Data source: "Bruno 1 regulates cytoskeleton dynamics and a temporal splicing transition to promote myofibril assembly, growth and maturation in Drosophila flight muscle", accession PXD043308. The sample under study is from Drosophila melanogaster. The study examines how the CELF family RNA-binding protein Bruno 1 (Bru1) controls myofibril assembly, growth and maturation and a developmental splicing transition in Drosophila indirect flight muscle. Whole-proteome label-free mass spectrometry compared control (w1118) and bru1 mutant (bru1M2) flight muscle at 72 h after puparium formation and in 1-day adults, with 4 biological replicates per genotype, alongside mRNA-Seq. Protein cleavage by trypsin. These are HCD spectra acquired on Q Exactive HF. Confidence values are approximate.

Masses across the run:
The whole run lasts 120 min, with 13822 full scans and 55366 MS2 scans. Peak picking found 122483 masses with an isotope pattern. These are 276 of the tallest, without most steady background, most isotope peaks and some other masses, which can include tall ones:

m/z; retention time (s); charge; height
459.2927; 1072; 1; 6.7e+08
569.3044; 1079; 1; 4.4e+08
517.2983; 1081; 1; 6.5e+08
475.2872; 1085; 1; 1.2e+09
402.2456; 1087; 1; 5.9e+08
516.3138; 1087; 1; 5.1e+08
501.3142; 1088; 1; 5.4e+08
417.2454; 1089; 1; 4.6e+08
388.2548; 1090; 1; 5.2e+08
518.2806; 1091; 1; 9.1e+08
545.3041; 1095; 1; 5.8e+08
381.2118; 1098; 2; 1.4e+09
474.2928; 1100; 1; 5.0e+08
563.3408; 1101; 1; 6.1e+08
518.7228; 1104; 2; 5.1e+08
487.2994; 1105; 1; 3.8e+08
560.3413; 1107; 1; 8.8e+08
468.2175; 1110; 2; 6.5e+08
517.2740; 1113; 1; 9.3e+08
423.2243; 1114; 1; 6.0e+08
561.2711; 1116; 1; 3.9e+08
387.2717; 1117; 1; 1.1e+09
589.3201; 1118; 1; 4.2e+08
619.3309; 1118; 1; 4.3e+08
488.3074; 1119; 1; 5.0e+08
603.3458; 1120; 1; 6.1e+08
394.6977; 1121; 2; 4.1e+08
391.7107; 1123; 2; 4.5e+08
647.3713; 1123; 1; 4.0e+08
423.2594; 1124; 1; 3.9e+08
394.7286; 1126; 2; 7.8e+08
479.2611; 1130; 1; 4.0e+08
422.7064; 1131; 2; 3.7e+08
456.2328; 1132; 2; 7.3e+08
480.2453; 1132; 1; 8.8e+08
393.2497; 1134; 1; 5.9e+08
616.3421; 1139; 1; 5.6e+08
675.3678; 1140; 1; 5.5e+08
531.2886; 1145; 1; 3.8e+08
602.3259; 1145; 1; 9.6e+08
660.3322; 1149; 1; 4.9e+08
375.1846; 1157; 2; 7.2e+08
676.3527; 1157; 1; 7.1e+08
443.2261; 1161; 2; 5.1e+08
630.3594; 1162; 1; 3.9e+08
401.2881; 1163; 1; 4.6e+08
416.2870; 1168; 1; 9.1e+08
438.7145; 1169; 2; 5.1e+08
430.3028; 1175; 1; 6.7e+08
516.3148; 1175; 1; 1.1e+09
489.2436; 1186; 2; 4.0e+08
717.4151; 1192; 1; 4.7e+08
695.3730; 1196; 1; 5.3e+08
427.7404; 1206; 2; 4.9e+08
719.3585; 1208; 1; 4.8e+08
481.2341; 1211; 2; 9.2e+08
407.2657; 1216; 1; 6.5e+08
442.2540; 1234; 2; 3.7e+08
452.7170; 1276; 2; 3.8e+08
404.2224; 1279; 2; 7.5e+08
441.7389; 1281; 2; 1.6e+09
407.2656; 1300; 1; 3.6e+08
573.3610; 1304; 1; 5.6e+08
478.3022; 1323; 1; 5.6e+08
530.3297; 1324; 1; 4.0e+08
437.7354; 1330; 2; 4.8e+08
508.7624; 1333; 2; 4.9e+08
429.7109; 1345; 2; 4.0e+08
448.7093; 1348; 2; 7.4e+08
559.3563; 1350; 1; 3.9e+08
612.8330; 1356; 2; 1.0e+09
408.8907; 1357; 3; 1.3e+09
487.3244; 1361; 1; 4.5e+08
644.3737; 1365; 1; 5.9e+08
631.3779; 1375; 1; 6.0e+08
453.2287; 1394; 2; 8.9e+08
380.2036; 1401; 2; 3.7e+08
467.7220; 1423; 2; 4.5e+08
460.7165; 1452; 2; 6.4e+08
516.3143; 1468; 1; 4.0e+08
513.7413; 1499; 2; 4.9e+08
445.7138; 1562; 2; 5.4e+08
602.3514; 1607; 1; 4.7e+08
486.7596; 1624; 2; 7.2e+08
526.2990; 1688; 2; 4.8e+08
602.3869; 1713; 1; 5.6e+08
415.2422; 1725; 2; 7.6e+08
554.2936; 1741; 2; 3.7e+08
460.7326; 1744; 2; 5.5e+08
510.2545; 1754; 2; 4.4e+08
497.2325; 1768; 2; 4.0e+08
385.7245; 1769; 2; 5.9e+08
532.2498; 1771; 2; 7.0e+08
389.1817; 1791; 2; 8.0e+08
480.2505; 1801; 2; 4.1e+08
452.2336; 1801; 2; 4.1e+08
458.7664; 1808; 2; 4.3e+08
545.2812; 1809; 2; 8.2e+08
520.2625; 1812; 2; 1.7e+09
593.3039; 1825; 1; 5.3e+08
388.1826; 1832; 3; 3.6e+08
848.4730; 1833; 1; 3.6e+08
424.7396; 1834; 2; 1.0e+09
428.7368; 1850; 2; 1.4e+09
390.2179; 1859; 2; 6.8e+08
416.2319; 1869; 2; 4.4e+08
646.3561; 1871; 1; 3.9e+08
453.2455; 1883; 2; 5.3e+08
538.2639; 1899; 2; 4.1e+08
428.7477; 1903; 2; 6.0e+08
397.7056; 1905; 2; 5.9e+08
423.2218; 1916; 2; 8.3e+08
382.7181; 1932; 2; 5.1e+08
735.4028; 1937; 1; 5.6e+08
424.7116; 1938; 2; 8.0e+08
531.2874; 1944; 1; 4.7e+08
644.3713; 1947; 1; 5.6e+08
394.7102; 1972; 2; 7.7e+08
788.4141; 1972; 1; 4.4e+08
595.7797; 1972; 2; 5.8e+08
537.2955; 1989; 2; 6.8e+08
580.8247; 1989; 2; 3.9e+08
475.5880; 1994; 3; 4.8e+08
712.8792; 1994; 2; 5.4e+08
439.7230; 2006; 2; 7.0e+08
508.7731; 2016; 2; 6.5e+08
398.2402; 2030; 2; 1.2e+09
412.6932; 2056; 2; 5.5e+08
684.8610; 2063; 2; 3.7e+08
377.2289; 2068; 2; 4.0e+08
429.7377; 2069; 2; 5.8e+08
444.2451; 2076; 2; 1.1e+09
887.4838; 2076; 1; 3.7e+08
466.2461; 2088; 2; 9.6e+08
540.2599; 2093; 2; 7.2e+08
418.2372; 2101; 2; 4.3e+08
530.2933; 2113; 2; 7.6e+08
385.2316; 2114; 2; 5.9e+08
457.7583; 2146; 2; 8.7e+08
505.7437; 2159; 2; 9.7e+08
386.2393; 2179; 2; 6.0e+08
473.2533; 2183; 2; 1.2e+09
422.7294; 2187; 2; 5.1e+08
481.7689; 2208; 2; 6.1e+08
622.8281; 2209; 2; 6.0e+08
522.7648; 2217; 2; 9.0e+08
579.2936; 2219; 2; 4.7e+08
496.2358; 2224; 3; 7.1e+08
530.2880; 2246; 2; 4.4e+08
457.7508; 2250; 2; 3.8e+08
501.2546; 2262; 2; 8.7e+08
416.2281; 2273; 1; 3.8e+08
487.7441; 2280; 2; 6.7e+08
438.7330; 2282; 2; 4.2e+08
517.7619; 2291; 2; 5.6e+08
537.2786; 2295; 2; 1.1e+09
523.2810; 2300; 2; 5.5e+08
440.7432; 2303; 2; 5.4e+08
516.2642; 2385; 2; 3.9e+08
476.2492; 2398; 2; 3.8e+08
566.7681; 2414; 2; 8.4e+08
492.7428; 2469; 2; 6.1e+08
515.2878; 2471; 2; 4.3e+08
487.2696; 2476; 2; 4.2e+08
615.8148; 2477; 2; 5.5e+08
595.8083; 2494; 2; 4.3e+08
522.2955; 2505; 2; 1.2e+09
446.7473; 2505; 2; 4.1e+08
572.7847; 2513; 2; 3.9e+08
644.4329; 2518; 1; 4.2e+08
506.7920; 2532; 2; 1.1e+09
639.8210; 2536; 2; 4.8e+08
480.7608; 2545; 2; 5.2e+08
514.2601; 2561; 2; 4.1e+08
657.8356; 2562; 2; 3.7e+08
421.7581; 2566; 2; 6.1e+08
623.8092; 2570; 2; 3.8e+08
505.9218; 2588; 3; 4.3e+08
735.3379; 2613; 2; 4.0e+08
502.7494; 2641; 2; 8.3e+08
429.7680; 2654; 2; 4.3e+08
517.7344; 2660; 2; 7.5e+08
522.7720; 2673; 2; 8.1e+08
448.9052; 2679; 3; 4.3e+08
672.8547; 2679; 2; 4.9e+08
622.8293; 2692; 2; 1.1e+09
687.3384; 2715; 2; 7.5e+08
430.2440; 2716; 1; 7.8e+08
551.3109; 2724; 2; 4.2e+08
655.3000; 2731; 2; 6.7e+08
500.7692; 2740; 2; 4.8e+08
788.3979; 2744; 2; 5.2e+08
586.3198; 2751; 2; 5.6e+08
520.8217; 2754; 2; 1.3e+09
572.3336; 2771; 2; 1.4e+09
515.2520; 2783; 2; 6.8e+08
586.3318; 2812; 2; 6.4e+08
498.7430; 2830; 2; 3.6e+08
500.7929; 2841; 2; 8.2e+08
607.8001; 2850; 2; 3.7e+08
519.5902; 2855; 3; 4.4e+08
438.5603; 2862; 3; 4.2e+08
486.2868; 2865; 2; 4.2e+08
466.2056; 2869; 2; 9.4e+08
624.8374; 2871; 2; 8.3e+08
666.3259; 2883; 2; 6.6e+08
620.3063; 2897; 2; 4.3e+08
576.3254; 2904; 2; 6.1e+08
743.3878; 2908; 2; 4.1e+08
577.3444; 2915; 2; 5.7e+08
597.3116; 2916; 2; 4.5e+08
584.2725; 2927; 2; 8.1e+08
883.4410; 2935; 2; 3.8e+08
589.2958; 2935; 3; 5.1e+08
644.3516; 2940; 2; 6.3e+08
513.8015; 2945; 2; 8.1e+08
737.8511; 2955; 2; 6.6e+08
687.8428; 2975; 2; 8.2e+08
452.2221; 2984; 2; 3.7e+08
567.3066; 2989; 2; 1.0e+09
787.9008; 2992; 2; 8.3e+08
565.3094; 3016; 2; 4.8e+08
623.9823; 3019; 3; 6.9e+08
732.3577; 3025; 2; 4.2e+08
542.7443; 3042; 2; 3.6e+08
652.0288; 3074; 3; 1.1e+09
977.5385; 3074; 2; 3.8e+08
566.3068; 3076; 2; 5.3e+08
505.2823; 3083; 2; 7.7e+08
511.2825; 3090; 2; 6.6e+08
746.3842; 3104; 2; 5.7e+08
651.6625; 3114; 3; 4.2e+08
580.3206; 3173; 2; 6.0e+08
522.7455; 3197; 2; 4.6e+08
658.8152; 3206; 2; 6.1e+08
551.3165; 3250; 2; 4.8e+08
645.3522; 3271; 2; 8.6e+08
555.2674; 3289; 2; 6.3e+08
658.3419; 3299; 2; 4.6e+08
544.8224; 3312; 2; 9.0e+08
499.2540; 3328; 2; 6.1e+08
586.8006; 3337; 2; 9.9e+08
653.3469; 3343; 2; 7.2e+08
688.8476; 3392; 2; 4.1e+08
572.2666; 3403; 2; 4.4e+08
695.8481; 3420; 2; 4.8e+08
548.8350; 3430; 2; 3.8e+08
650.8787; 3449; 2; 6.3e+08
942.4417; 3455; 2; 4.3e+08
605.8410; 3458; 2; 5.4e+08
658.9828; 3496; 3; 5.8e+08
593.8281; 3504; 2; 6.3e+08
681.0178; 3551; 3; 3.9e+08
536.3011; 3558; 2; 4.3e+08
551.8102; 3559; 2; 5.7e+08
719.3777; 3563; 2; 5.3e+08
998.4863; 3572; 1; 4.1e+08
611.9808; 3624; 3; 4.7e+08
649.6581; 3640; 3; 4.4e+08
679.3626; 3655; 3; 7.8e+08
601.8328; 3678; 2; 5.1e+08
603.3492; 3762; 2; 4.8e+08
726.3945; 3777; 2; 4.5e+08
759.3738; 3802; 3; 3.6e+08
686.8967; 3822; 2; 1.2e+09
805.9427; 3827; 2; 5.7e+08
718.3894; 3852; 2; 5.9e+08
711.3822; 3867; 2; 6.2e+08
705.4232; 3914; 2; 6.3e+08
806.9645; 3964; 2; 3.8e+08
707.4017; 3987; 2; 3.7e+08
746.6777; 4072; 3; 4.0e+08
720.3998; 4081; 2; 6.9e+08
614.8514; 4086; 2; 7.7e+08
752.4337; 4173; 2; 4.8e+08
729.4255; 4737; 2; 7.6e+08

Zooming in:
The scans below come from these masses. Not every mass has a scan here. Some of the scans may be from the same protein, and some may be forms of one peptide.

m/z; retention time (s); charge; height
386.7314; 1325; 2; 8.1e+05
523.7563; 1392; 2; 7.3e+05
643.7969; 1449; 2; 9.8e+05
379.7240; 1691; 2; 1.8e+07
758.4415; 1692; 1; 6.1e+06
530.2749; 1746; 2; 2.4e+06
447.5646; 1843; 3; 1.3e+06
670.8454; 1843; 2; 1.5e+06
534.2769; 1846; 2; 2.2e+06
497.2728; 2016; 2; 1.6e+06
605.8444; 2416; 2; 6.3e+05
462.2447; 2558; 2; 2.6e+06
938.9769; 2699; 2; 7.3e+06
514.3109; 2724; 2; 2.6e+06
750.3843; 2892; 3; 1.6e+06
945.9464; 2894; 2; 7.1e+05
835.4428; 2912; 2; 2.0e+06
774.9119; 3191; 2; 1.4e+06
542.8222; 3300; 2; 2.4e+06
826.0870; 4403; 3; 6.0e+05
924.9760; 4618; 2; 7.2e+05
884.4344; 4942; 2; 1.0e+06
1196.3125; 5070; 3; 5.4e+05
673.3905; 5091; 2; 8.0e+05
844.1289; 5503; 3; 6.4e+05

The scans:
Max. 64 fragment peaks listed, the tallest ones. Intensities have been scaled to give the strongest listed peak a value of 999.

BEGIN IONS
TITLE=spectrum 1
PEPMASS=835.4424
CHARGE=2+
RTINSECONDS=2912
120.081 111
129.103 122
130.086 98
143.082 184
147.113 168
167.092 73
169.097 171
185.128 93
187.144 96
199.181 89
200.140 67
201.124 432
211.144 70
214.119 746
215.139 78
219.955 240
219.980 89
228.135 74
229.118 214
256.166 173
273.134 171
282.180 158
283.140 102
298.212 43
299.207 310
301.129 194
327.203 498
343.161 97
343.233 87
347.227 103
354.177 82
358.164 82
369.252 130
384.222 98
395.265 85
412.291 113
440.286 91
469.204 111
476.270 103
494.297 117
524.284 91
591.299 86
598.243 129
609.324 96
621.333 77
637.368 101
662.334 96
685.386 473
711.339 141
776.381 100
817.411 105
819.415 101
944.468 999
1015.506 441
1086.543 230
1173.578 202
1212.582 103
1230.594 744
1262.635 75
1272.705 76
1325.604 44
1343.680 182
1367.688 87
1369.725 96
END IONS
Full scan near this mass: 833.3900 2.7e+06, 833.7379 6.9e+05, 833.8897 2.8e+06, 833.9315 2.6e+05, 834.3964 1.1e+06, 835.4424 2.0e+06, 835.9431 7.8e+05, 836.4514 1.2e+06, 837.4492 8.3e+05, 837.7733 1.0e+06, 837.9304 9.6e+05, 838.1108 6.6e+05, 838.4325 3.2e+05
Potential peptides: {"AAALLGSAAPANADEISK": "confident, 99%"}
Source protein: Muscle-specific protein 300 kDa (Msp300, M9MRD1)
Ions assigned:
944.47 → y9
214.12 → b3
1230.59 → y13
327.20 → b4
1015.51 → y10
201.12 → int(IS)
299.21 → a4
1086.54 → y11
1173.58 → y12
143.08 → b2
1343.68 → y14
256.17 → int(AAL)
169.10 → int(AP)
147.11 → y1
369.25 → int(AALL)
598.24 → int(PANADE)
129.10 → y1-H2O
412.29 → a5
469.20 → int(PANAD)
476.27 → y4
1212.58 → y13-H2O
347.23 → y3
283.14 → int(PAN)
637.37 → b8-H2O
776.38 → y7
130.09 → y1-NH3
662.33 → y6
185.13 → int(AL)
440.29 → b5
591.30 → y5
358.16 → int(DEI)
354.18 → int(APAN)
298.21 → int(ALL)

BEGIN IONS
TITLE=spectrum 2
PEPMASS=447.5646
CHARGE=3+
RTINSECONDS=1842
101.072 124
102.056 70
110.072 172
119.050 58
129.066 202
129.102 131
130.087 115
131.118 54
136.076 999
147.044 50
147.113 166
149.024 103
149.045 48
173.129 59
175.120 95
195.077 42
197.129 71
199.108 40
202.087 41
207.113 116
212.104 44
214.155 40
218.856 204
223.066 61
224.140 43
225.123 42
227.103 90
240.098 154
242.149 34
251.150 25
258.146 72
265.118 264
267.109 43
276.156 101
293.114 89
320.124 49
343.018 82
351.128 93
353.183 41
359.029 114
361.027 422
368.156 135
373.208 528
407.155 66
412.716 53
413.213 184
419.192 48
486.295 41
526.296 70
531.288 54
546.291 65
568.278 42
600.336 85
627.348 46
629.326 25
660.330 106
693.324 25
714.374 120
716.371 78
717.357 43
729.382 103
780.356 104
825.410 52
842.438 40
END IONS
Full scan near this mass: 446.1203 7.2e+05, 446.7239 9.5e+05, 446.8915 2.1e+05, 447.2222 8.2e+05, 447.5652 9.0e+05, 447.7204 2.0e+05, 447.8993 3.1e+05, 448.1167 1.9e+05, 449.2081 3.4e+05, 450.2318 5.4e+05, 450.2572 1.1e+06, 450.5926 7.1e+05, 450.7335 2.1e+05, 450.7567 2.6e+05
Potential peptides: {"EQQLQSTLHEK": "confident, 99%"}
Source protein: Muscle-specific protein 300 kDa (Msp300, M9MRD1)
Ions assigned:
413.21 → y3
110.07 → imm H
147.11 → y1
240.10 → b2-H2O
368.16 → b3-H2O
129.10 → y1-H2O
101.07 → imm Q
714.37 → y6
207.11 → y3 2+
130.09 → y1-NH3
276.16 → y2
258.15 → y2-H2O
102.06 → a1
526.30 → y4
412.72 → y7-H2O 2+
825.41 → y7-NH3
627.35 → y5
842.44 → y7

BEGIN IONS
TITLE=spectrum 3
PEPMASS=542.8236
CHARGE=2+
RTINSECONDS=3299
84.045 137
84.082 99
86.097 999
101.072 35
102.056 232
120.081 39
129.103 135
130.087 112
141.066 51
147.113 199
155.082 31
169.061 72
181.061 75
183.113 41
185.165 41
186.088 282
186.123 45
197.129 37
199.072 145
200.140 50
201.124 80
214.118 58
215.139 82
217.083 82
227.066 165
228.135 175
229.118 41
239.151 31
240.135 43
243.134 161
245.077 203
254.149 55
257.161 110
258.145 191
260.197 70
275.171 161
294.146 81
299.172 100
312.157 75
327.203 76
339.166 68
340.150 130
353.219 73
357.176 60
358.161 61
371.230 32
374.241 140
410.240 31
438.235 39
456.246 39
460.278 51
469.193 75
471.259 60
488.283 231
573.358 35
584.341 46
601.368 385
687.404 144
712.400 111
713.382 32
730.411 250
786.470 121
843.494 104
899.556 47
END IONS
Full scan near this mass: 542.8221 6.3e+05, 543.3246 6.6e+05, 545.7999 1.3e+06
Potential peptides: {"ANLVNLAELK": "confident, 99%"}
Source protein: Muscle-specific protein 300 kDa (Msp300, M9MRD1)
Ions assigned:
86.10 → imm L/I
186.09 → b2
102.06 → imm E
147.11 → y1
687.40 → y6
84.05 → imm E-H2O
129.10 → y1-H2O
786.47 → y7
130.09 → y1-NH3
299.17 → b3
84.08 → imm K-NH3
327.20 → int(NLV)
169.06 → b2-NH3
260.20 → y2
460.28 → y4
899.56 → y8
573.36 → y5
371.23 → y3-H2O

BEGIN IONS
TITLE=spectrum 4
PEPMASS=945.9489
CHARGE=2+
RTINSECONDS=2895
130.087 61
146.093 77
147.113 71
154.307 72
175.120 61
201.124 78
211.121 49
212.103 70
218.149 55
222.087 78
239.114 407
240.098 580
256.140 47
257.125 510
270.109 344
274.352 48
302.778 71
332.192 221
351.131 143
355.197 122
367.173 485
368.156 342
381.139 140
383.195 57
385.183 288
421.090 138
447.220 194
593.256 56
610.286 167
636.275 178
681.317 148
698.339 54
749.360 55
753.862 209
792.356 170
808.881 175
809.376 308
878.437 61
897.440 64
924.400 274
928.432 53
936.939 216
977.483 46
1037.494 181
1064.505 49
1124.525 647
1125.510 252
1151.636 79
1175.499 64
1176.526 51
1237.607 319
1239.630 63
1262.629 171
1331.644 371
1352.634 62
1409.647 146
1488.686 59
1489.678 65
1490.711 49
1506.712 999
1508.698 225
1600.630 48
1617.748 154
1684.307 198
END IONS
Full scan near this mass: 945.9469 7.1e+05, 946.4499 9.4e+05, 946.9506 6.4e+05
Potential peptides: {"QQQPGDISLDQAYDNAK": "confident, 99%"}
Source protein: Muscle-specific protein 300 kDa (Msp300, M9MRD1)
Ions assigned:
1506.71 → y14
1124.53 → y10
240.10 → b2-NH3
257.13 → b2
367.17 → b3-H2O
239.11 → b2-H2O
270.11 → int(PGD)
368.16 → b3-NH3
1237.61 → y11
809.38 → y7
385.18 → b3
924.40 → y8
332.19 → y3
936.94 → precursor-H2O 2+
753.86 → y14 2+
447.22 → y4
1037.49 → y9
636.28 → b6-H2O
808.88 → y15-H2O 2+
792.36 → y7-NH3
610.29 → y5
1617.75 → y15-NH3
681.32 → y6
1409.65 → y13
201.12 → y2-NH3
147.11 → y1
1489.68 → y14-NH3
1352.63 → y12
130.09 → y1-NH3
1488.69 → y14-H2O
383.20 → int(PGDI)
593.26 → y5-NH3
749.36 → b7-H2O
218.15 → y2
1064.51 → b10-H2O

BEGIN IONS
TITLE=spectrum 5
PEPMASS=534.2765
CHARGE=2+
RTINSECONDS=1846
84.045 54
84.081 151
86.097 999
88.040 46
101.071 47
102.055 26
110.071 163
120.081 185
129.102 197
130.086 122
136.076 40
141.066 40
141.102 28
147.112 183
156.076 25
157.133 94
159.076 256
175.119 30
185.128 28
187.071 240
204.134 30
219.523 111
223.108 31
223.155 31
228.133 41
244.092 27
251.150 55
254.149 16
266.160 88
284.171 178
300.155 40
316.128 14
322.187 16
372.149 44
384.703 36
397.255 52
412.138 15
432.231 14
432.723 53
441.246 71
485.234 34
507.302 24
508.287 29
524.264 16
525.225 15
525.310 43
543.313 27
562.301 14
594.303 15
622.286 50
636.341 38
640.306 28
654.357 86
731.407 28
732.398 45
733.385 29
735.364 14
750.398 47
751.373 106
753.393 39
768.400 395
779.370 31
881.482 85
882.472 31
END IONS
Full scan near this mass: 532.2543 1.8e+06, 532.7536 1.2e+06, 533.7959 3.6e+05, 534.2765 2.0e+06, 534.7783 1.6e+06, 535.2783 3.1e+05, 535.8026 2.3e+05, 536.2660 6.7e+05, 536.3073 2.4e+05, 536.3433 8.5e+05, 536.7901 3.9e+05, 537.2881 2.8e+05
Potential peptides: {"DAINEQLHK": "confident, 99%"}
Source protein: Muscle-specific protein 300 kDa (Msp300, M9MRD1)
Ions assigned:
86.10 → imm L/I
768.40 → y6
159.08 → a2
187.07 → b2
129.10 → y1-H2O
147.11 → y1
284.17 → y2
110.07 → imm H
84.08 → imm K-NH3
130.09 → y1-NH3
751.37 → y6-NH3
157.13 → int(AI-CO)
266.16 → y2-H2O
654.36 → y5
881.48 → y7
441.25 → y7 2+
251.15 → int(LH)
84.05 → imm E-H2O
397.26 → y3
101.07 → imm Q
88.04 → a1
372.15 → int(NEQ)
525.31 → y4
228.13 → int(IN)
300.16 → b3
636.34 → y5-H2O
384.70 → y6 2+
485.23 → int(INEQ)
223.16 → int(LH-CO)
508.29 → y4-NH3
185.13 → int(AI)
244.09 → int(NE)
102.06 → imm E
507.30 → y4-H2O
525.23 → b5-H2O

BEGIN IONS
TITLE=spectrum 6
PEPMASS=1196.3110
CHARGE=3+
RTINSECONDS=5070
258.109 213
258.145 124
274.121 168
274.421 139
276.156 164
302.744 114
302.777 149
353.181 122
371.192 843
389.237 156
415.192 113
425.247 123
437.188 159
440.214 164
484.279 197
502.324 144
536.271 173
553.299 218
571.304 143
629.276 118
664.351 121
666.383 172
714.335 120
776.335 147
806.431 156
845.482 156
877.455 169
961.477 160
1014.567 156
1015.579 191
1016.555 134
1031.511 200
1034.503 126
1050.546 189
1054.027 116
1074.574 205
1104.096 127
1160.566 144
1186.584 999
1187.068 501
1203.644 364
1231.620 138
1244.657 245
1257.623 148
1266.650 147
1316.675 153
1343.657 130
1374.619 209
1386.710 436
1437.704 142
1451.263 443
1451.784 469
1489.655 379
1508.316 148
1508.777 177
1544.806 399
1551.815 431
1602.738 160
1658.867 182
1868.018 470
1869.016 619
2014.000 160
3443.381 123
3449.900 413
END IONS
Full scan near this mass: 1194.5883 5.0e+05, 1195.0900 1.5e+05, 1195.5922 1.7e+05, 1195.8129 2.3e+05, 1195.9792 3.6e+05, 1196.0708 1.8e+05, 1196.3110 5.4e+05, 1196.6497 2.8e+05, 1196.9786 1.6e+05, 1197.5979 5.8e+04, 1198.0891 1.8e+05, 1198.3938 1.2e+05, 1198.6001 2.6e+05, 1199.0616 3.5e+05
Potential peptides: {"LQELSILQ[Deamidated]QDVLAHEPIINNLEQTSQQLIEK at M+1": "unlikely, 30%", "LQELSILQQ[Deamidated]DVLAHEPIINNLEQTSQQLIEK at M+1": "unlikely, 25%", "LQELSILQQDVLAHEPIINNLEQTSQQLIEK at M+2": "unlikely, 20%", "LQELSILQQDVLAHEPIIN[Deamidated]NLEQTSQQLIEK at M+1": "unlikely, 5%"}
Source protein: Muscle-specific protein 300 kDa (Msp300, M9MRD1)
Ions assigned (first sequence):
1186.58 → y10-NH3
371.19 → b3
1869.02 → y16 isotope
1868.02 → y16
1451.78 → y25 2+
1386.71 → y24-NH3 2+
1551.82 → y27 2+
1544.81 → y13
1203.64 → y10
553.30 → b5-H2O
258.11 → int(QE)
1074.57 → y9
484.28 → b4
666.38 → b6-H2O
877.46 → y15-NH3 2+
276.16 → y2
845.48 → y7
389.24 → y3
1508.32 → y26 2+
1266.65 → y22 2+
502.32 → y4
571.30 → b5
258.15 → y2-H2O
353.18 → b3-H2O

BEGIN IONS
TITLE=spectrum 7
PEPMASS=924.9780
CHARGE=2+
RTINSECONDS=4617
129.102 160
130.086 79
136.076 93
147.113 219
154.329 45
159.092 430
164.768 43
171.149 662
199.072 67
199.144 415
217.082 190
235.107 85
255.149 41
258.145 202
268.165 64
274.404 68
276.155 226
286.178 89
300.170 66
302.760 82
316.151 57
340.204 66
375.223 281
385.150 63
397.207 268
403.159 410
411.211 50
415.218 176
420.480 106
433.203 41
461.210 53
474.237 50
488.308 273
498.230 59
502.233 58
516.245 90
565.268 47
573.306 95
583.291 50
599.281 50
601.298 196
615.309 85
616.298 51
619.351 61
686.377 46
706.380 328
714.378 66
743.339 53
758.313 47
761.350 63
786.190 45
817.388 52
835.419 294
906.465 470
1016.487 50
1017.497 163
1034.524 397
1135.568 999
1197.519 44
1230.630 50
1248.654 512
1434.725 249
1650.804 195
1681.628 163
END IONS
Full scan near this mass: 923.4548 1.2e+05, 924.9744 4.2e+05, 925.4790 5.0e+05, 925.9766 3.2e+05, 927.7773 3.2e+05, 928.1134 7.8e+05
Potential peptides: {"VVSEWLTQAESMLVEK": "confident, 99%"}
Source protein: Muscle-specific protein 300 kDa (Msp300, M9MRD1)
Ions assigned:
1135.57 → y10
171.15 → a2
1248.65 → y11
906.47 → y8
159.09 → imm W
199.14 → b2
403.16 → int(SEW)
1034.52 → y9
706.38 → y6
835.42 → y7
375.22 → y3
488.31 → y4
397.21 → b4-H2O
1434.73 → y12
276.16 → y2
147.11 → y1
258.15 → y2-H2O
601.30 → b5
1650.80 → y14
217.08 → int(SE)
415.22 → b4
1017.50 → y9-NH3
129.10 → y1-H2O
573.31 → a5
516.25 → int(SEWL)
286.18 → b3
130.09 → y1-NH3
199.07 → int(SE-H2O)
714.38 → b6
300.17 → int(WL)
268.17 → b3-H2O
385.15 → int(SEW-H2O)
619.35 → y5
502.23 → int(VSEW)
316.15 → int(VSE)
461.21 → int(ESML)
817.39 → y14-NH3 2+
583.29 → b5-H2O
1230.63 → y11-H2O

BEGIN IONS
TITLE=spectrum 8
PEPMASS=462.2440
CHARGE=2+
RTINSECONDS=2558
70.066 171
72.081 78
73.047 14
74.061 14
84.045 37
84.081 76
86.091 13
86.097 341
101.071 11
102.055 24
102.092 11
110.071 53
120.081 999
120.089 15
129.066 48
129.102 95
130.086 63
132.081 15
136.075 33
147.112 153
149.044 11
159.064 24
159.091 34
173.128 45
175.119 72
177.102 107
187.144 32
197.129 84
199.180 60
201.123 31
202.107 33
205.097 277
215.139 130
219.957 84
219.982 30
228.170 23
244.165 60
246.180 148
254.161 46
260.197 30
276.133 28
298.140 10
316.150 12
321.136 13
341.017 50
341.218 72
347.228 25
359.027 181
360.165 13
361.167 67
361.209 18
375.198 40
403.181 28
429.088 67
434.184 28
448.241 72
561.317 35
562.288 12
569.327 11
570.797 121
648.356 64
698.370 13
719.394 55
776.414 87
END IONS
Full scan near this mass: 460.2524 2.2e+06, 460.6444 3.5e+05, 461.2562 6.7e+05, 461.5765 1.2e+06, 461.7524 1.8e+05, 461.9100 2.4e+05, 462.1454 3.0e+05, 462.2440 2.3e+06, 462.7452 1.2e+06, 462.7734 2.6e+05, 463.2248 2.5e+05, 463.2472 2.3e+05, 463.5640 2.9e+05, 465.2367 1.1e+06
Potential peptides: {"FGASLSDVK": "confident, 99%"}
Source protein: Muscle-specific protein 300 kDa (Msp300, M9MRD1)
Ions assigned:
120.08 → imm F
86.10 → imm L/I
205.10 → b2
147.11 → y1
246.18 → y2
177.10 → a2
129.10 → y1-H2O
776.41 → y8
72.08 → imm V
84.08 → imm K-NH3
448.24 → y4
648.36 → y6
130.09 → y1-NH3
719.39 → y7
129.07 → int(GA)
173.13 → int(SL-CO)
561.32 → y5
201.12 → int(SL)
276.13 → b3
403.18 → int(SLSD)
228.17 → y2-H2O
361.21 → y3
316.15 → int(LSD)
101.07 → int(GA-CO)
298.14 → int(LSD-H2O)

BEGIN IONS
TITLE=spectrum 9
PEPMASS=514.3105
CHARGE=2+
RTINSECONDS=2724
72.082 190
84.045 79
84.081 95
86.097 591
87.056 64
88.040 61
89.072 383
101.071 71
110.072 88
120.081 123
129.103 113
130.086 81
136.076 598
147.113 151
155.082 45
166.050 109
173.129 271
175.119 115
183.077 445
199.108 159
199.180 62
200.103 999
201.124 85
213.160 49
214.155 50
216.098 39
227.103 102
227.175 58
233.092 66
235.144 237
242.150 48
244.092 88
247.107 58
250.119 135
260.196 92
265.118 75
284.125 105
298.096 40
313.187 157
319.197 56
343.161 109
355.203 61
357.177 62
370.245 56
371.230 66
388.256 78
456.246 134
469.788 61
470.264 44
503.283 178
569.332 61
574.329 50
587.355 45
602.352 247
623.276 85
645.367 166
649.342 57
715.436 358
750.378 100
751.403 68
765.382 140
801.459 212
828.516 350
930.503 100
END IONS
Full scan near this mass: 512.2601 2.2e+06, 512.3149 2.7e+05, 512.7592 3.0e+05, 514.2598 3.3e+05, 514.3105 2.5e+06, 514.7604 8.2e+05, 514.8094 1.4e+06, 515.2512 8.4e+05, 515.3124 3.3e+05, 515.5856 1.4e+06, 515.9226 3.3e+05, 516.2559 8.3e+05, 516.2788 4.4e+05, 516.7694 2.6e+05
Potential peptides: {"AQILVDQIK": "confident, 99%"}
Source protein: Muscle-specific protein 300 kDa (Msp300, M9MRD1)
Ions assigned:
200.10 → b2
86.10 → imm L/I
183.08 → b2-NH3
715.44 → y6
828.52 → y7
602.35 → y5
72.08 → imm V
503.28 → y4
313.19 → b3
147.11 → y1
456.25 → int(LVDQ)
129.10 → y1-H2O
343.16 → int(VDQ)
84.08 → imm K-NH3
260.20 → y2
244.09 → int(DQ)
130.09 → y1-NH3
84.05 → imm Q-NH3
388.26 → y3
101.07 → imm Q
751.40 → b7-NH3
371.23 → y3-NH3
199.18 → int(IL-CO)
357.18 → int(DQI)
469.79 → y8-H2O 2+
88.04 → imm D
227.18 → int(IL)
370.25 → y3-H2O
214.16 → int(QI-CO)
213.16 → int(LV)
242.15 → int(QI)
216.10 → int(DQ-CO)

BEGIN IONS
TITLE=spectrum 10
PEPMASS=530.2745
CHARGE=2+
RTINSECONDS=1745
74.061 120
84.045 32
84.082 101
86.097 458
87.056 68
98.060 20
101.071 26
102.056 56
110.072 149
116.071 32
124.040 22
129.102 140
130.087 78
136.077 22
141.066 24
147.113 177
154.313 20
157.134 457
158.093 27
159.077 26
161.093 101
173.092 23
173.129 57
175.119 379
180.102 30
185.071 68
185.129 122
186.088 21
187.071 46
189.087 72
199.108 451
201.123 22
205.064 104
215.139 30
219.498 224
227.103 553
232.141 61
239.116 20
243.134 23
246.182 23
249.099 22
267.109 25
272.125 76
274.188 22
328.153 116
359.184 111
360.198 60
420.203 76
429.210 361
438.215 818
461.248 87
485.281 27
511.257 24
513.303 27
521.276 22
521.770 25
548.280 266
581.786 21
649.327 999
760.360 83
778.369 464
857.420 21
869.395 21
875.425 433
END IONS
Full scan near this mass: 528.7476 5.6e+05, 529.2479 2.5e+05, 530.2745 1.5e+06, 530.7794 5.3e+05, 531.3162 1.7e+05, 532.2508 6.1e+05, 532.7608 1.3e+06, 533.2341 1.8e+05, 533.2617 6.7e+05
Potential peptides: {"ALPETSTQGR": "confident, 99%"}
Source protein: Muscle-specific protein 300 kDa (Msp300, M9MRD1)
Ions assigned:
649.33 → y6
438.22 → y8 2+
227.10 → int(PE)
778.37 → y7
86.10 → imm L/I
157.13 → a2
199.11 → int(PE-CO)
875.43 → y8
175.12 → y1
429.21 → y8-H2O 2+
548.28 → y5
185.13 → b2
74.06 → imm T
328.15 → int(PET)
161.09 → int(TS-CO)
461.25 → y4
760.36 → y7-H2O
189.09 → int(TS)
232.14 → y2
360.20 → y3
102.06 → imm E
84.05 → imm E-H2O
158.09 → y1-NH3
101.07 → imm Q
521.28 → precursor-H2O 2+
186.09 → int(QG)
857.42 → y8-H2O

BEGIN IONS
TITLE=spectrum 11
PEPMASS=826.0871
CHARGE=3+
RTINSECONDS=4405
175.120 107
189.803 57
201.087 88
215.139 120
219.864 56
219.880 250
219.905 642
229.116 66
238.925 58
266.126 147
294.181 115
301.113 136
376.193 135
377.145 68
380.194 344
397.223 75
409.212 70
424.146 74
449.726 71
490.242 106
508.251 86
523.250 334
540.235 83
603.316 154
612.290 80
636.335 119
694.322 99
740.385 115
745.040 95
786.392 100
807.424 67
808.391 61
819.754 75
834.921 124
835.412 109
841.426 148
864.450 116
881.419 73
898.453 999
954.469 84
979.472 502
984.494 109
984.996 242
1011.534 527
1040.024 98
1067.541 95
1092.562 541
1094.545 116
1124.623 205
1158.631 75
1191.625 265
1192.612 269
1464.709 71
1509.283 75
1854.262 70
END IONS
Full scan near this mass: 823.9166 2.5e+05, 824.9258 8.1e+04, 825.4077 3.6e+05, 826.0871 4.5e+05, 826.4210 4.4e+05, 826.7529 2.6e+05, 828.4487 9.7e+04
Potential peptides: {"EIHQWLSEAEQLLGTHNLSGGR at M+1": "confident, 99%"}
Source protein: Muscle-specific protein 300 kDa (Msp300, M9MRD1)
Ions assigned:
898.45 → y9
1011.53 → y10
380.19 → b3
985.00 → b17-H2O 2+
1124.62 → y11
603.32 → y6
841.43 → y8
266.13 → int(HQ)
376.19 → y4
834.92 → y16 2+
215.14 → a2
1094.55 → b9
740.39 → y7
984.49 → y18 2+
175.12 → y1
490.24 → b4-H2O
694.32 → b5
1040.02 → y19-NH3 2+
745.04 → y20 3+
201.09 → int(EA)
508.25 → b4
612.29 → b10 2+
819.75 → precursor-H2O 3+
881.42 → y9-NH3
449.73 → y9 2+
1464.71 → b12
807.42 → b6

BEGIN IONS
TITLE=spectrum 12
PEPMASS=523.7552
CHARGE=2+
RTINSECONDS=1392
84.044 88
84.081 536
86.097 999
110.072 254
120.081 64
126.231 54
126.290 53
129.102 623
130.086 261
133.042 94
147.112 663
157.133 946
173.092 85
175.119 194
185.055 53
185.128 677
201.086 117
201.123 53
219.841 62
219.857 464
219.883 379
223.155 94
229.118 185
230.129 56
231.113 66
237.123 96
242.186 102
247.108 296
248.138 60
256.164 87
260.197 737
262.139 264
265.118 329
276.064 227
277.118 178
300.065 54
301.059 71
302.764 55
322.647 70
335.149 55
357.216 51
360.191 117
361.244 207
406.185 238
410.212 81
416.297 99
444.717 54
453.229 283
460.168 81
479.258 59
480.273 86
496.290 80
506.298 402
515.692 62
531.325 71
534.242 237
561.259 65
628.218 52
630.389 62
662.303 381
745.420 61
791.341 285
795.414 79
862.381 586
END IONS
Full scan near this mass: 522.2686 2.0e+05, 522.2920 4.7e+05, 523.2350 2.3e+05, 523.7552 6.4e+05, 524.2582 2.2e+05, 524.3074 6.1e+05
Potential peptides: {"ALAEQQAC[Carbamidomethyl]R": "confident, 99%"}
Source protein: a variant or close relative of Muscle-specific protein 300 kDa (Msp300, M9MRD1)
Ions assigned:
86.10 → imm L/I
157.13 → a2
185.13 → b2
862.38 → y7
662.30 → y5
791.34 → y6
406.19 → y3
534.24 → y4
175.12 → y1
133.04 → imm C(cam)
84.04 → imm E-H2O
256.16 → b3
335.15 → y2

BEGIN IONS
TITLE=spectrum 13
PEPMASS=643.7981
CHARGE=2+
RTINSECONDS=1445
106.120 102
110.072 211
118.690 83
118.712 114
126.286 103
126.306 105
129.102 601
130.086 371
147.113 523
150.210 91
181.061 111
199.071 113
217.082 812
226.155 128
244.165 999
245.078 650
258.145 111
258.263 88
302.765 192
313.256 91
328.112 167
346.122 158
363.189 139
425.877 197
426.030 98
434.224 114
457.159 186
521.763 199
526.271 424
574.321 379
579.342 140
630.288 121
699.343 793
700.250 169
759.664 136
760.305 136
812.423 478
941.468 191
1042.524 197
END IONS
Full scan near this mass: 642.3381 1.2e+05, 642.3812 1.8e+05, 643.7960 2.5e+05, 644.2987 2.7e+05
Potential peptides: {"DETELHQASEK": "confident, 99%"}
Source protein: Muscle-specific protein 300 kDa (Msp300, M9MRD1)
Ions assigned:
217.08 → a2
699.34 → y6
245.08 → b2
129.10 → y1-H2O
147.11 → y1
812.42 → y7
130.09 → y1-NH3
110.07 → imm H
521.76 → y9 2+
1042.52 → y9
941.47 → y8
457.16 → b4-H2O
328.11 → b3-H2O
346.12 → b3
363.19 → y3
434.22 → y4
258.15 → y2-H2O

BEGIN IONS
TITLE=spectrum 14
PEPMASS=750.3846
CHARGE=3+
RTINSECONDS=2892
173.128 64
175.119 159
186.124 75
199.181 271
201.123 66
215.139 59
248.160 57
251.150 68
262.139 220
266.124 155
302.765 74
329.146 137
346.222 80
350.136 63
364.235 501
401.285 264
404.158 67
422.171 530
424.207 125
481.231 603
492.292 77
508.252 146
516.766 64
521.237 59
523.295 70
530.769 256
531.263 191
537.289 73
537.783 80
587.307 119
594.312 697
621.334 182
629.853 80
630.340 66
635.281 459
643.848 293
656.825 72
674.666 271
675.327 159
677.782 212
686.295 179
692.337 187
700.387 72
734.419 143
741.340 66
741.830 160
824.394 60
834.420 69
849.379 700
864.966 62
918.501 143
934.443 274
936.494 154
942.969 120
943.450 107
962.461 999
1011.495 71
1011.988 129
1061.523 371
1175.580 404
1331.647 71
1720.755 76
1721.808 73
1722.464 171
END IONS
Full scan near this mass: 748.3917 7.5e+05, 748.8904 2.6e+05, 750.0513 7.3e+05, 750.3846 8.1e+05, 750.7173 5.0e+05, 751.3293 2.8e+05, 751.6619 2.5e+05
Potential peptides: {"LLHQEITTHNVLVDNVC[Carbamidomethyl]DK at M+1": "confident, 99%"}
Source protein: Muscle-specific protein 300 kDa (Msp300, M9MRD1)
Ions assigned:
962.46 → y8
849.38 → y7
594.31 → b10 2+
422.17 → y3
364.24 → b3
635.28 → y5
1175.58 → y10
1061.52 → y9
643.85 → b11 2+
934.44 → y16-NH3 2+
674.67 → y17 3+
199.18 → a2
262.14 → y2
531.26 → y9 2+
621.33 → b5
266.12 → int(HQ)
508.25 → int(LHQE)
918.50 → b8-H2O
734.42 → b6
329.15 → int(VDN)
1011.99 → y17 2+ isotope
942.97 → y16 2+
346.22 → b3-H2O
492.29 → b4
537.29 → b9 2+
700.39 → b12 2+
656.83 → y11 2+
1011.50 → y17 2+
251.15 → int(LH)
404.16 → y3-H2O
521.24 → y4
215.14 → int(IT)

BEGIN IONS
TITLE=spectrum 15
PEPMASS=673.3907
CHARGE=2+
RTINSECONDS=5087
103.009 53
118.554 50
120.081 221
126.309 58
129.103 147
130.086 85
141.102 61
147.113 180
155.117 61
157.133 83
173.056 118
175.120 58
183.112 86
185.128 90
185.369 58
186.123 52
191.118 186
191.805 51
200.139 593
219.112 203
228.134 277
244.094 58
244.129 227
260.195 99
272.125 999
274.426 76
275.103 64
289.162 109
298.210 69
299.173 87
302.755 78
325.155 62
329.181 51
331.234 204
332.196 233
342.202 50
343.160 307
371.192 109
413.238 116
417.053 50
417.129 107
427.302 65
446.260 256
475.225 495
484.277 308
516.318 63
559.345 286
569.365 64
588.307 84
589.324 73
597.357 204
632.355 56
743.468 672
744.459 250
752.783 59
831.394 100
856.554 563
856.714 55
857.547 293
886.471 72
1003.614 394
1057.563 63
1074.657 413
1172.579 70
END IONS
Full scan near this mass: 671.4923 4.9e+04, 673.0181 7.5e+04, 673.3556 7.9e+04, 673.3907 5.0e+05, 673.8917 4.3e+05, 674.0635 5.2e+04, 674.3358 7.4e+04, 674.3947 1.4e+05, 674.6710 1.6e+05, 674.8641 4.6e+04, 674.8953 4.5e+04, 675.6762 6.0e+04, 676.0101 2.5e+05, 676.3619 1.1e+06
Potential peptides: {"DGVAFLALIDAIK": "confident, 99%"}
Source protein: Muscle-specific protein 300 kDa (Msp300, M9MRD1)
Ions assigned:
272.13 → b3
743.47 → y7
856.55 → y8
1074.66 → y10
1003.61 → y9
343.16 → b4
559.35 → y5
228.13 → int(GVA)
446.26 → y4
332.20 → int(AFL)
244.13 → a3
120.08 → imm F
331.23 → y3
219.11 → int(AF)
191.12 → int(AF-CO)
147.11 → y1
129.10 → y1-H2O
173.06 → b2
413.24 → int(ALID)
260.20 → y2
185.13 → int(LA)
130.09 → y1-NH3
157.13 → int(LA-CO)
298.21 → int(LAL)
325.16 → b4-H2O
342.20 → int(LID)

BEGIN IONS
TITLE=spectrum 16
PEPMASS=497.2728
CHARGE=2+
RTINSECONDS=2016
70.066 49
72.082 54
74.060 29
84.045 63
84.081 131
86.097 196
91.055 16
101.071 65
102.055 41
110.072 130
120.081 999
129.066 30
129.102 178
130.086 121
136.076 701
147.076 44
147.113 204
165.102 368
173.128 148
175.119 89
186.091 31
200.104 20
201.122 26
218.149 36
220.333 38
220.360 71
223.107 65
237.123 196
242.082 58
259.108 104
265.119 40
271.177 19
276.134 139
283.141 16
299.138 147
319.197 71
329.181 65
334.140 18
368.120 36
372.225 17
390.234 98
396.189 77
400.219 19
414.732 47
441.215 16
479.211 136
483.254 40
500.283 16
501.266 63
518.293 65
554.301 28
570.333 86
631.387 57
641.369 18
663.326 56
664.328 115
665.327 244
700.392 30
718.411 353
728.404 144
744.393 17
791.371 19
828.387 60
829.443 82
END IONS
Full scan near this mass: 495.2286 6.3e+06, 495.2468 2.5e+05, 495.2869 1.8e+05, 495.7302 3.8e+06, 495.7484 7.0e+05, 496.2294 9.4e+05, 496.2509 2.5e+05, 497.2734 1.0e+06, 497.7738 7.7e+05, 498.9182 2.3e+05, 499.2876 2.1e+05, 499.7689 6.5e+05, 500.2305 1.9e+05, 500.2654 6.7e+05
Potential peptides: {"FQSIQATAK": "confident, 99%"}
Source protein: Muscle-specific protein 300 kDa (Msp300, M9MRD1)
Ions assigned:
120.08 → imm F
718.41 → y7
147.11 → y1
86.10 → imm L/I
129.10 → y1-H2O
276.13 → b2
84.08 → imm K-NH3
130.09 → y1-NH3
259.11 → b2-NH3
390.23 → y4
829.44 → y8-NH3
319.20 → y3
329.18 → int(QSI)
101.07 → imm Q
518.29 → y5
84.05 → imm Q-NH3
501.27 → y5-NH3
414.73 → y8-H2O 2+
218.15 → y2
700.39 → y7-H2O
74.06 → imm T
201.12 → y2-NH3
200.10 → int(QA)
400.22 → int(SIQA)
372.23 → y4-H2O
500.28 → y5-H2O

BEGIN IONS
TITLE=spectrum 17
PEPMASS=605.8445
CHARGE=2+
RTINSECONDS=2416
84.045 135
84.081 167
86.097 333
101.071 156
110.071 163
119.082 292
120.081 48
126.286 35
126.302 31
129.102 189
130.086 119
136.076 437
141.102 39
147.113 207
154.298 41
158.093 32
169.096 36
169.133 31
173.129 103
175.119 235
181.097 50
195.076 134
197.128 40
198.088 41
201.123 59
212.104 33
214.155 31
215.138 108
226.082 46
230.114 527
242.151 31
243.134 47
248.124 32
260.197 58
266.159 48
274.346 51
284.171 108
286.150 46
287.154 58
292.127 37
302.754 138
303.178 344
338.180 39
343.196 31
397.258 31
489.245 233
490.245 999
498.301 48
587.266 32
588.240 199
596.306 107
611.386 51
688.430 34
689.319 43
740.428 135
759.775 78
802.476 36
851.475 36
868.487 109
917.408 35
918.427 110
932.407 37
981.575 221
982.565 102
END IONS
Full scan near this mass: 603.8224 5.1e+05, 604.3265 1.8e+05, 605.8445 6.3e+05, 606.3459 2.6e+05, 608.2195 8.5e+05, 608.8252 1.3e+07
Potential peptides: {"TQLQEITLHK": "confident, 99%"}
Source protein: Muscle-specific protein 300 kDa (Msp300, M9MRD1)
Ions assigned:
230.11 → b2
86.10 → imm L/I
981.58 → y8
147.11 → y1
129.10 → y1-H2O
84.08 → imm K-NH3
110.07 → imm H
101.07 → imm Q
84.05 → imm E-H2O
740.43 → y6
130.09 → y1-NH3
868.49 → y7
284.17 → y2
611.39 → y5
266.16 → y2-H2O
498.30 → y4
851.48 → y7-NH3
212.10 → b2-H2O
343.20 → b3
397.26 → y3

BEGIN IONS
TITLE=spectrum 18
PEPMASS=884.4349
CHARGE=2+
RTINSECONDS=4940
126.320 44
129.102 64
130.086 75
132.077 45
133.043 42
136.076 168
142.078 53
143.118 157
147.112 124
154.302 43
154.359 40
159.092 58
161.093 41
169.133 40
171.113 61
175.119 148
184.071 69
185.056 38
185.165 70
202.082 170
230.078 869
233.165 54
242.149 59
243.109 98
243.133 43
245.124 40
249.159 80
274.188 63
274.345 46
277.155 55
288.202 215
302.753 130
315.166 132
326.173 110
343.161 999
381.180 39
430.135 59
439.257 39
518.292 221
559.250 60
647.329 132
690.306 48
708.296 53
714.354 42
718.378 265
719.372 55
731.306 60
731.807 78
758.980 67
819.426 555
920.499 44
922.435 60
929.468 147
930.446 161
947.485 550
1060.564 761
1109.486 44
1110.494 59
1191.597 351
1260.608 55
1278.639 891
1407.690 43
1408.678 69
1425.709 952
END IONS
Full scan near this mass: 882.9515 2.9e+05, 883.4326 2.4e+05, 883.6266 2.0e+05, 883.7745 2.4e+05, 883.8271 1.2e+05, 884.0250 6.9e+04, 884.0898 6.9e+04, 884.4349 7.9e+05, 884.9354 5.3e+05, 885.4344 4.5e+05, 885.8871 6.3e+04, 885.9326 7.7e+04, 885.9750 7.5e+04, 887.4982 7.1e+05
Potential peptides: {"NDIFSMLQTAETELR": "confident, 99%"}
Source protein: Muscle-specific protein 300 kDa (Msp300, M9MRD1)
Ions assigned:
343.16 → b3
1425.71 → y12
1278.64 → y11
230.08 → b2
1060.56 → y9
819.43 → y7
947.49 → y8
1191.60 → y10
718.38 → y6
518.29 → y4
288.20 → y2
202.08 → a2
930.45 → y8-NH3
175.12 → y1
929.47 → y8-H2O
647.33 → y5
315.17 → a3
1408.68 → y12-NH3
559.25 → b5-H2O
242.15 → int(LQ)
1260.61 → y11-H2O
708.30 → b6
1407.69 → y12-H2O
243.13 → int(EL)

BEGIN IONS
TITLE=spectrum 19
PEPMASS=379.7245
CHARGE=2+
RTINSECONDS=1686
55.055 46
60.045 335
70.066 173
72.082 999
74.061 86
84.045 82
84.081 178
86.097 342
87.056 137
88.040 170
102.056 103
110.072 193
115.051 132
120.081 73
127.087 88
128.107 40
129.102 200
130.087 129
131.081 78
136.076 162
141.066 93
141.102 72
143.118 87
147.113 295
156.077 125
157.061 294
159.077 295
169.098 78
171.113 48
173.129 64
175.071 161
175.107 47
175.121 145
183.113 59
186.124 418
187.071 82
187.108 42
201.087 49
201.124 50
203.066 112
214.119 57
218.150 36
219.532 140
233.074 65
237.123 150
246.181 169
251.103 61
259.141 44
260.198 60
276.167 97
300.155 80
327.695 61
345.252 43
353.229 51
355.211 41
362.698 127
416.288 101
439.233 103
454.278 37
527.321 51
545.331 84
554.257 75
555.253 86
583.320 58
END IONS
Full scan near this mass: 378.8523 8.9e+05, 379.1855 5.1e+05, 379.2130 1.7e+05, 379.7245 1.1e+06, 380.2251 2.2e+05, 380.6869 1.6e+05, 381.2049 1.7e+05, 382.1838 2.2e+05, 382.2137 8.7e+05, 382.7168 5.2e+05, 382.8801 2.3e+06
Potential peptides: {"NVEAVVK": "confident, 99%"}
Source protein: Muscle-specific protein 300 kDa (Msp300, M9MRD1)
Ions assigned:
72.08 → imm V
186.12 → a2
147.11 → y1
129.10 → y1-H2O
84.08 → imm K-NH3
246.18 → y2
87.06 → a1
130.09 → y1-NH3
102.06 → imm E
416.29 → y4
545.33 → y5
84.05 → imm E-H2O
300.16 → int(VEA)
214.12 → b2
527.32 → y5-H2O
345.25 → y3

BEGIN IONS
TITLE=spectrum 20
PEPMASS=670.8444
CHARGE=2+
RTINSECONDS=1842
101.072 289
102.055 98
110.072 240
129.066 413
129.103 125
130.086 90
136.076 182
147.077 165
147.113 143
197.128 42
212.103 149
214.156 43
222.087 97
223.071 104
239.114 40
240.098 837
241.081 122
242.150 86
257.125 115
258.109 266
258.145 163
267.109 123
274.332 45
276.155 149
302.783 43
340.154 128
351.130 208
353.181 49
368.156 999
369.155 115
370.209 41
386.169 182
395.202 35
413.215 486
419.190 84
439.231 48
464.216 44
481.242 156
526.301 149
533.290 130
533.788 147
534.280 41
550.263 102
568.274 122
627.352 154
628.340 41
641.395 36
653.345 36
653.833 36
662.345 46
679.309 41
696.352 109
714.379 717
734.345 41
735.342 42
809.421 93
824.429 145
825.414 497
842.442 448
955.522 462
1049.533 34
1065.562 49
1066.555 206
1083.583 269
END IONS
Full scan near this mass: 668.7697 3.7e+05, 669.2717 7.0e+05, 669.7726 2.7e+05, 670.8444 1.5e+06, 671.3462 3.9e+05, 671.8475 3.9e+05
The same neutral mass as scan 2, at another charge and at about the same time. Shared peaks include that scan's y1, y2, y3, y4, y5, y6 and y7.
Potential peptides: {"EQQLQSTLHEK": "confident, 99%"}
Source protein: Muscle-specific protein 300 kDa (Msp300, M9MRD1)
Ions assigned:
368.16 → b3-H2O
240.10 → b2-H2O
714.38 → y6
825.41 → y7-NH3
413.22 → y3
955.52 → y8
842.44 → y7
101.07 → imm Q
1083.58 → y9
258.11 → b2
110.07 → imm H
1066.56 → y9-NH3
386.17 → b3
258.15 → y2-H2O
481.24 → b4-H2O
627.35 → y5
276.16 → y2
526.30 → y4
533.79 → y9-NH3 2+
824.43 → y7-H2O
147.11 → y1
533.29 → y9-H2O 2+
129.10 → y1-H2O
267.11 → int(HE)
241.08 → b2-NH3
257.13 → int(QQ)
102.06 → a1
130.09 → y1-NH3
242.15 → int(QL)
1065.56 → y9-H2O
439.23 → int(STLH)
214.16 → int(QL-CO)
370.21 → int(QQL)
239.11 → int(HE-CO)
395.20 → y3-H2O

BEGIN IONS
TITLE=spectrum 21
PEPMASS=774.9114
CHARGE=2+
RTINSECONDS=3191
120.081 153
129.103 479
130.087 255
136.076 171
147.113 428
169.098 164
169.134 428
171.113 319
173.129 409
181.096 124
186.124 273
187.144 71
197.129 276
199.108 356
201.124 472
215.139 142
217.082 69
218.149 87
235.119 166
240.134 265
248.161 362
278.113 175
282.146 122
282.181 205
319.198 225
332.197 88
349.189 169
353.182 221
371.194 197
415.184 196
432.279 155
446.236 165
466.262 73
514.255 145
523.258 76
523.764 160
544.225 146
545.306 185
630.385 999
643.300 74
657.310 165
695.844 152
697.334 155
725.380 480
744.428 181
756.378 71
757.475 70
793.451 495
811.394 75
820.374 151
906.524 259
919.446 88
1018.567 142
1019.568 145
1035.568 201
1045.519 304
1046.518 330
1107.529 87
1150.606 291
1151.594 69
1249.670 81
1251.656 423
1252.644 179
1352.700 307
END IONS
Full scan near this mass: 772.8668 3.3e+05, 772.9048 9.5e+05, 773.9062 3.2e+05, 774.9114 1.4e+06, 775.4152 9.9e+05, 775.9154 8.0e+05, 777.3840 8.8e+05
Potential peptides: {"VPTTDELYPTLATK": "confident, 99%"}
Source protein: Muscle-specific protein 300 kDa (Msp300, M9MRD1)
Ions assigned:
630.39 → y6
793.45 → y7
725.38 → y13 2+
129.10 → y1-H2O
147.11 → y1
169.13 → a2
1251.66 → y11
248.16 → y2
199.11 → int(PT)
171.11 → int(PT-CO)
1352.70 → y12
1150.61 → y10
197.13 → b2
906.52 → y8
130.09 → y1-NH3
319.20 → y3
1035.57 → y9
415.18 → int(PTTD)
136.08 → imm Y
657.31 → int(PTTDEL)
432.28 → y4
544.23 → int(PTTDE)
514.26 → b5
215.14 → int(TL)
181.10 → int(PT-H2O)
919.45 → b8
643.30 → b6
756.38 → b7
187.14 → int(TL-CO)
217.08 → int(TD)

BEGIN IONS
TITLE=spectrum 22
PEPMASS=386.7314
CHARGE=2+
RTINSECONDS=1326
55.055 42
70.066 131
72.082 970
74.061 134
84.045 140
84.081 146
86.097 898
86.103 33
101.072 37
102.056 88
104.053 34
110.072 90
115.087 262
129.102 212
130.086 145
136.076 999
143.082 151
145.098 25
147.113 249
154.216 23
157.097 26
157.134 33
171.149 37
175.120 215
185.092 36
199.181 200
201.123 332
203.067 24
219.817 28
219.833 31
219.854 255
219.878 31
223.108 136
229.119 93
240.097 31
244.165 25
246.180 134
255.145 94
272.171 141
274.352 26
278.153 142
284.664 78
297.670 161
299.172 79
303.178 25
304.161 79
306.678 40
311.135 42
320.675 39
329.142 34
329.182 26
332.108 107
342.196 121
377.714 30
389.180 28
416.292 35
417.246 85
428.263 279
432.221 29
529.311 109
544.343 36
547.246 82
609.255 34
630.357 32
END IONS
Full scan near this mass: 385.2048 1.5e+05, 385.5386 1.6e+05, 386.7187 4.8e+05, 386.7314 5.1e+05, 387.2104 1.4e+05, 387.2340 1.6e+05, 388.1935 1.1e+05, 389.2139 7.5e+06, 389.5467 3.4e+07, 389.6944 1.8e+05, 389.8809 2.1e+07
Potential peptides: {"VEQAVVK": "possible, 45%"}
Source protein: a variant or close relative of Muscle-specific protein 300 kDa (Msp300, M9MRD1), if the peptide is right
Ions assigned:
72.08 → imm V
201.12 → a2
147.11 → y1
129.10 → y1-H2O
84.08 → imm K-NH3
130.09 → y1-NH3
84.05 → imm E-H2O
246.18 → y2
229.12 → b2
102.06 → imm E
299.17 → int(QAV)
311.14 → int(EQA-H2O)
101.07 → imm Q
544.34 → y5
416.29 → y4
329.14 → int(EQA)
329.18 → a3

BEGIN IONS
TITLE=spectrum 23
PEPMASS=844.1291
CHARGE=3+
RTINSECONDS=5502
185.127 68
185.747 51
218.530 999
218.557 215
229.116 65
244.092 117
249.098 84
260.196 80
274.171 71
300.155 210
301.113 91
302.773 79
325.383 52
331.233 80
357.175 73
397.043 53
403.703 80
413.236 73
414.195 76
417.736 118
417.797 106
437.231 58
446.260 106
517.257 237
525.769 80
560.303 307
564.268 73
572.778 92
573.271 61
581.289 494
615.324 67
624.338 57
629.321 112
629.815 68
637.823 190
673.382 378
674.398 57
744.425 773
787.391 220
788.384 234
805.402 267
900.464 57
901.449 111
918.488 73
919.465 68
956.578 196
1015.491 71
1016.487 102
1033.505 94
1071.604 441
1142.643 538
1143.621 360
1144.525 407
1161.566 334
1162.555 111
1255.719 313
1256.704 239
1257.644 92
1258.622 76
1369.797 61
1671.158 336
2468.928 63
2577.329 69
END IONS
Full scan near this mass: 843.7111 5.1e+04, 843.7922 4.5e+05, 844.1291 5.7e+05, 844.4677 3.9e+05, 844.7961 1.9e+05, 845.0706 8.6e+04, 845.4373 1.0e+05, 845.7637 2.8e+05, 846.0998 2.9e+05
Potential peptides: {"QHPTLNNIDQIIADLVALNDALK at M+1": "confident, 99%"}
Source protein: Muscle-specific protein 300 kDa (Msp300, M9MRD1)
Ions assigned:
744.43 → y7
1142.64 → y11
581.29 → b10 2+
1071.60 → y10
1144.53 → b10-NH3
673.38 → y6
1161.57 → b10
1255.72 → y12
560.30 → y5
805.40 → b7
517.26 → b9 2+
787.39 → b14 2+
300.16 → int(IAD)
956.58 → y9
637.82 → b11 2+
244.09 → int(DQ)
629.32 → b11-NH3 2+
901.45 → b8-NH3
446.26 → y4
1016.49 → b9-NH3
1033.51 → b9
572.78 → b10-NH3 2+
301.11 → int(NDA)
249.10 → b2-NH3
331.23 → y3
260.20 → y2
414.20 → int(ALND)
918.49 → b8
413.24 → int(IIAD)
357.18 → int(IDQ)
1015.49 → b9-H2O
185.13 → int(IA)
900.46 → b8-H2O

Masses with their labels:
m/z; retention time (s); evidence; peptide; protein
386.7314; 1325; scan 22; VEQAVVK (only a guess); a variant or close relative of Msp300, if the peptide is right
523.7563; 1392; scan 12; ALAEQQAC[Carbamidomethyl]R; a variant or close relative of Msp300
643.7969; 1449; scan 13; DETELHQASEK; Msp300
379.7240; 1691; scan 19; NVEAVVK; Msp300
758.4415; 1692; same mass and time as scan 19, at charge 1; NVEAVVK; Msp300
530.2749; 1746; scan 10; ALPETSTQGR; Msp300
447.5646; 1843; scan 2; EQQLQSTLHEK; Msp300
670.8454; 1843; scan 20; EQQLQSTLHEK; Msp300
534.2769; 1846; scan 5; DAINEQLHK; Msp300
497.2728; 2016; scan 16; FQSIQATAK; Msp300
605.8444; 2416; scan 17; TQLQEITLHK; Msp300
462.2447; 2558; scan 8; FGASLSDVK; Msp300
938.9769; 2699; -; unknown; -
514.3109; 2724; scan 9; AQILVDQIK; Msp300
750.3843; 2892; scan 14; LLHQEITTHNVLVDNVC[Carbamidomethyl]DK at M+1; Msp300
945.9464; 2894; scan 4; QQQPGDISLDQAYDNAK; Msp300
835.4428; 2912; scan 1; AAALLGSAAPANADEISK; Msp300
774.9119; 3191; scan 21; VPTTDELYPTLATK; Msp300
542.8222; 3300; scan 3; ANLVNLAELK; Msp300
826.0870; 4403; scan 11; EIHQWLSEAEQLLGTHNLSGGR at M+1; Msp300
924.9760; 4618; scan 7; VVSEWLTQAESMLVEK; Msp300
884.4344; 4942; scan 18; NDIFSMLQTAETELR; Msp300
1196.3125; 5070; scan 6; LQELSILQ[Deamidated]QDVLAHEPIINNLEQTSQQLIEK at M+1 (uncertain); Msp300
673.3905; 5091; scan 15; DGVAFLALIDAIK; Msp300
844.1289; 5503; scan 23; QHPTLNNIDQIIADLVALNDALK at M+1; Msp300

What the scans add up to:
- Scans 1, 2, 3, 4, 5, 6, 7, 8, 9, 10, 11, 12, 13, 14, 15, 16, 17, 18, 19, 20, 21 and 23: 21 peptides of Muscle-specific protein 300 kDa (Msp300, M9MRD1) or of its close relatives. Scan 22 may belong here too.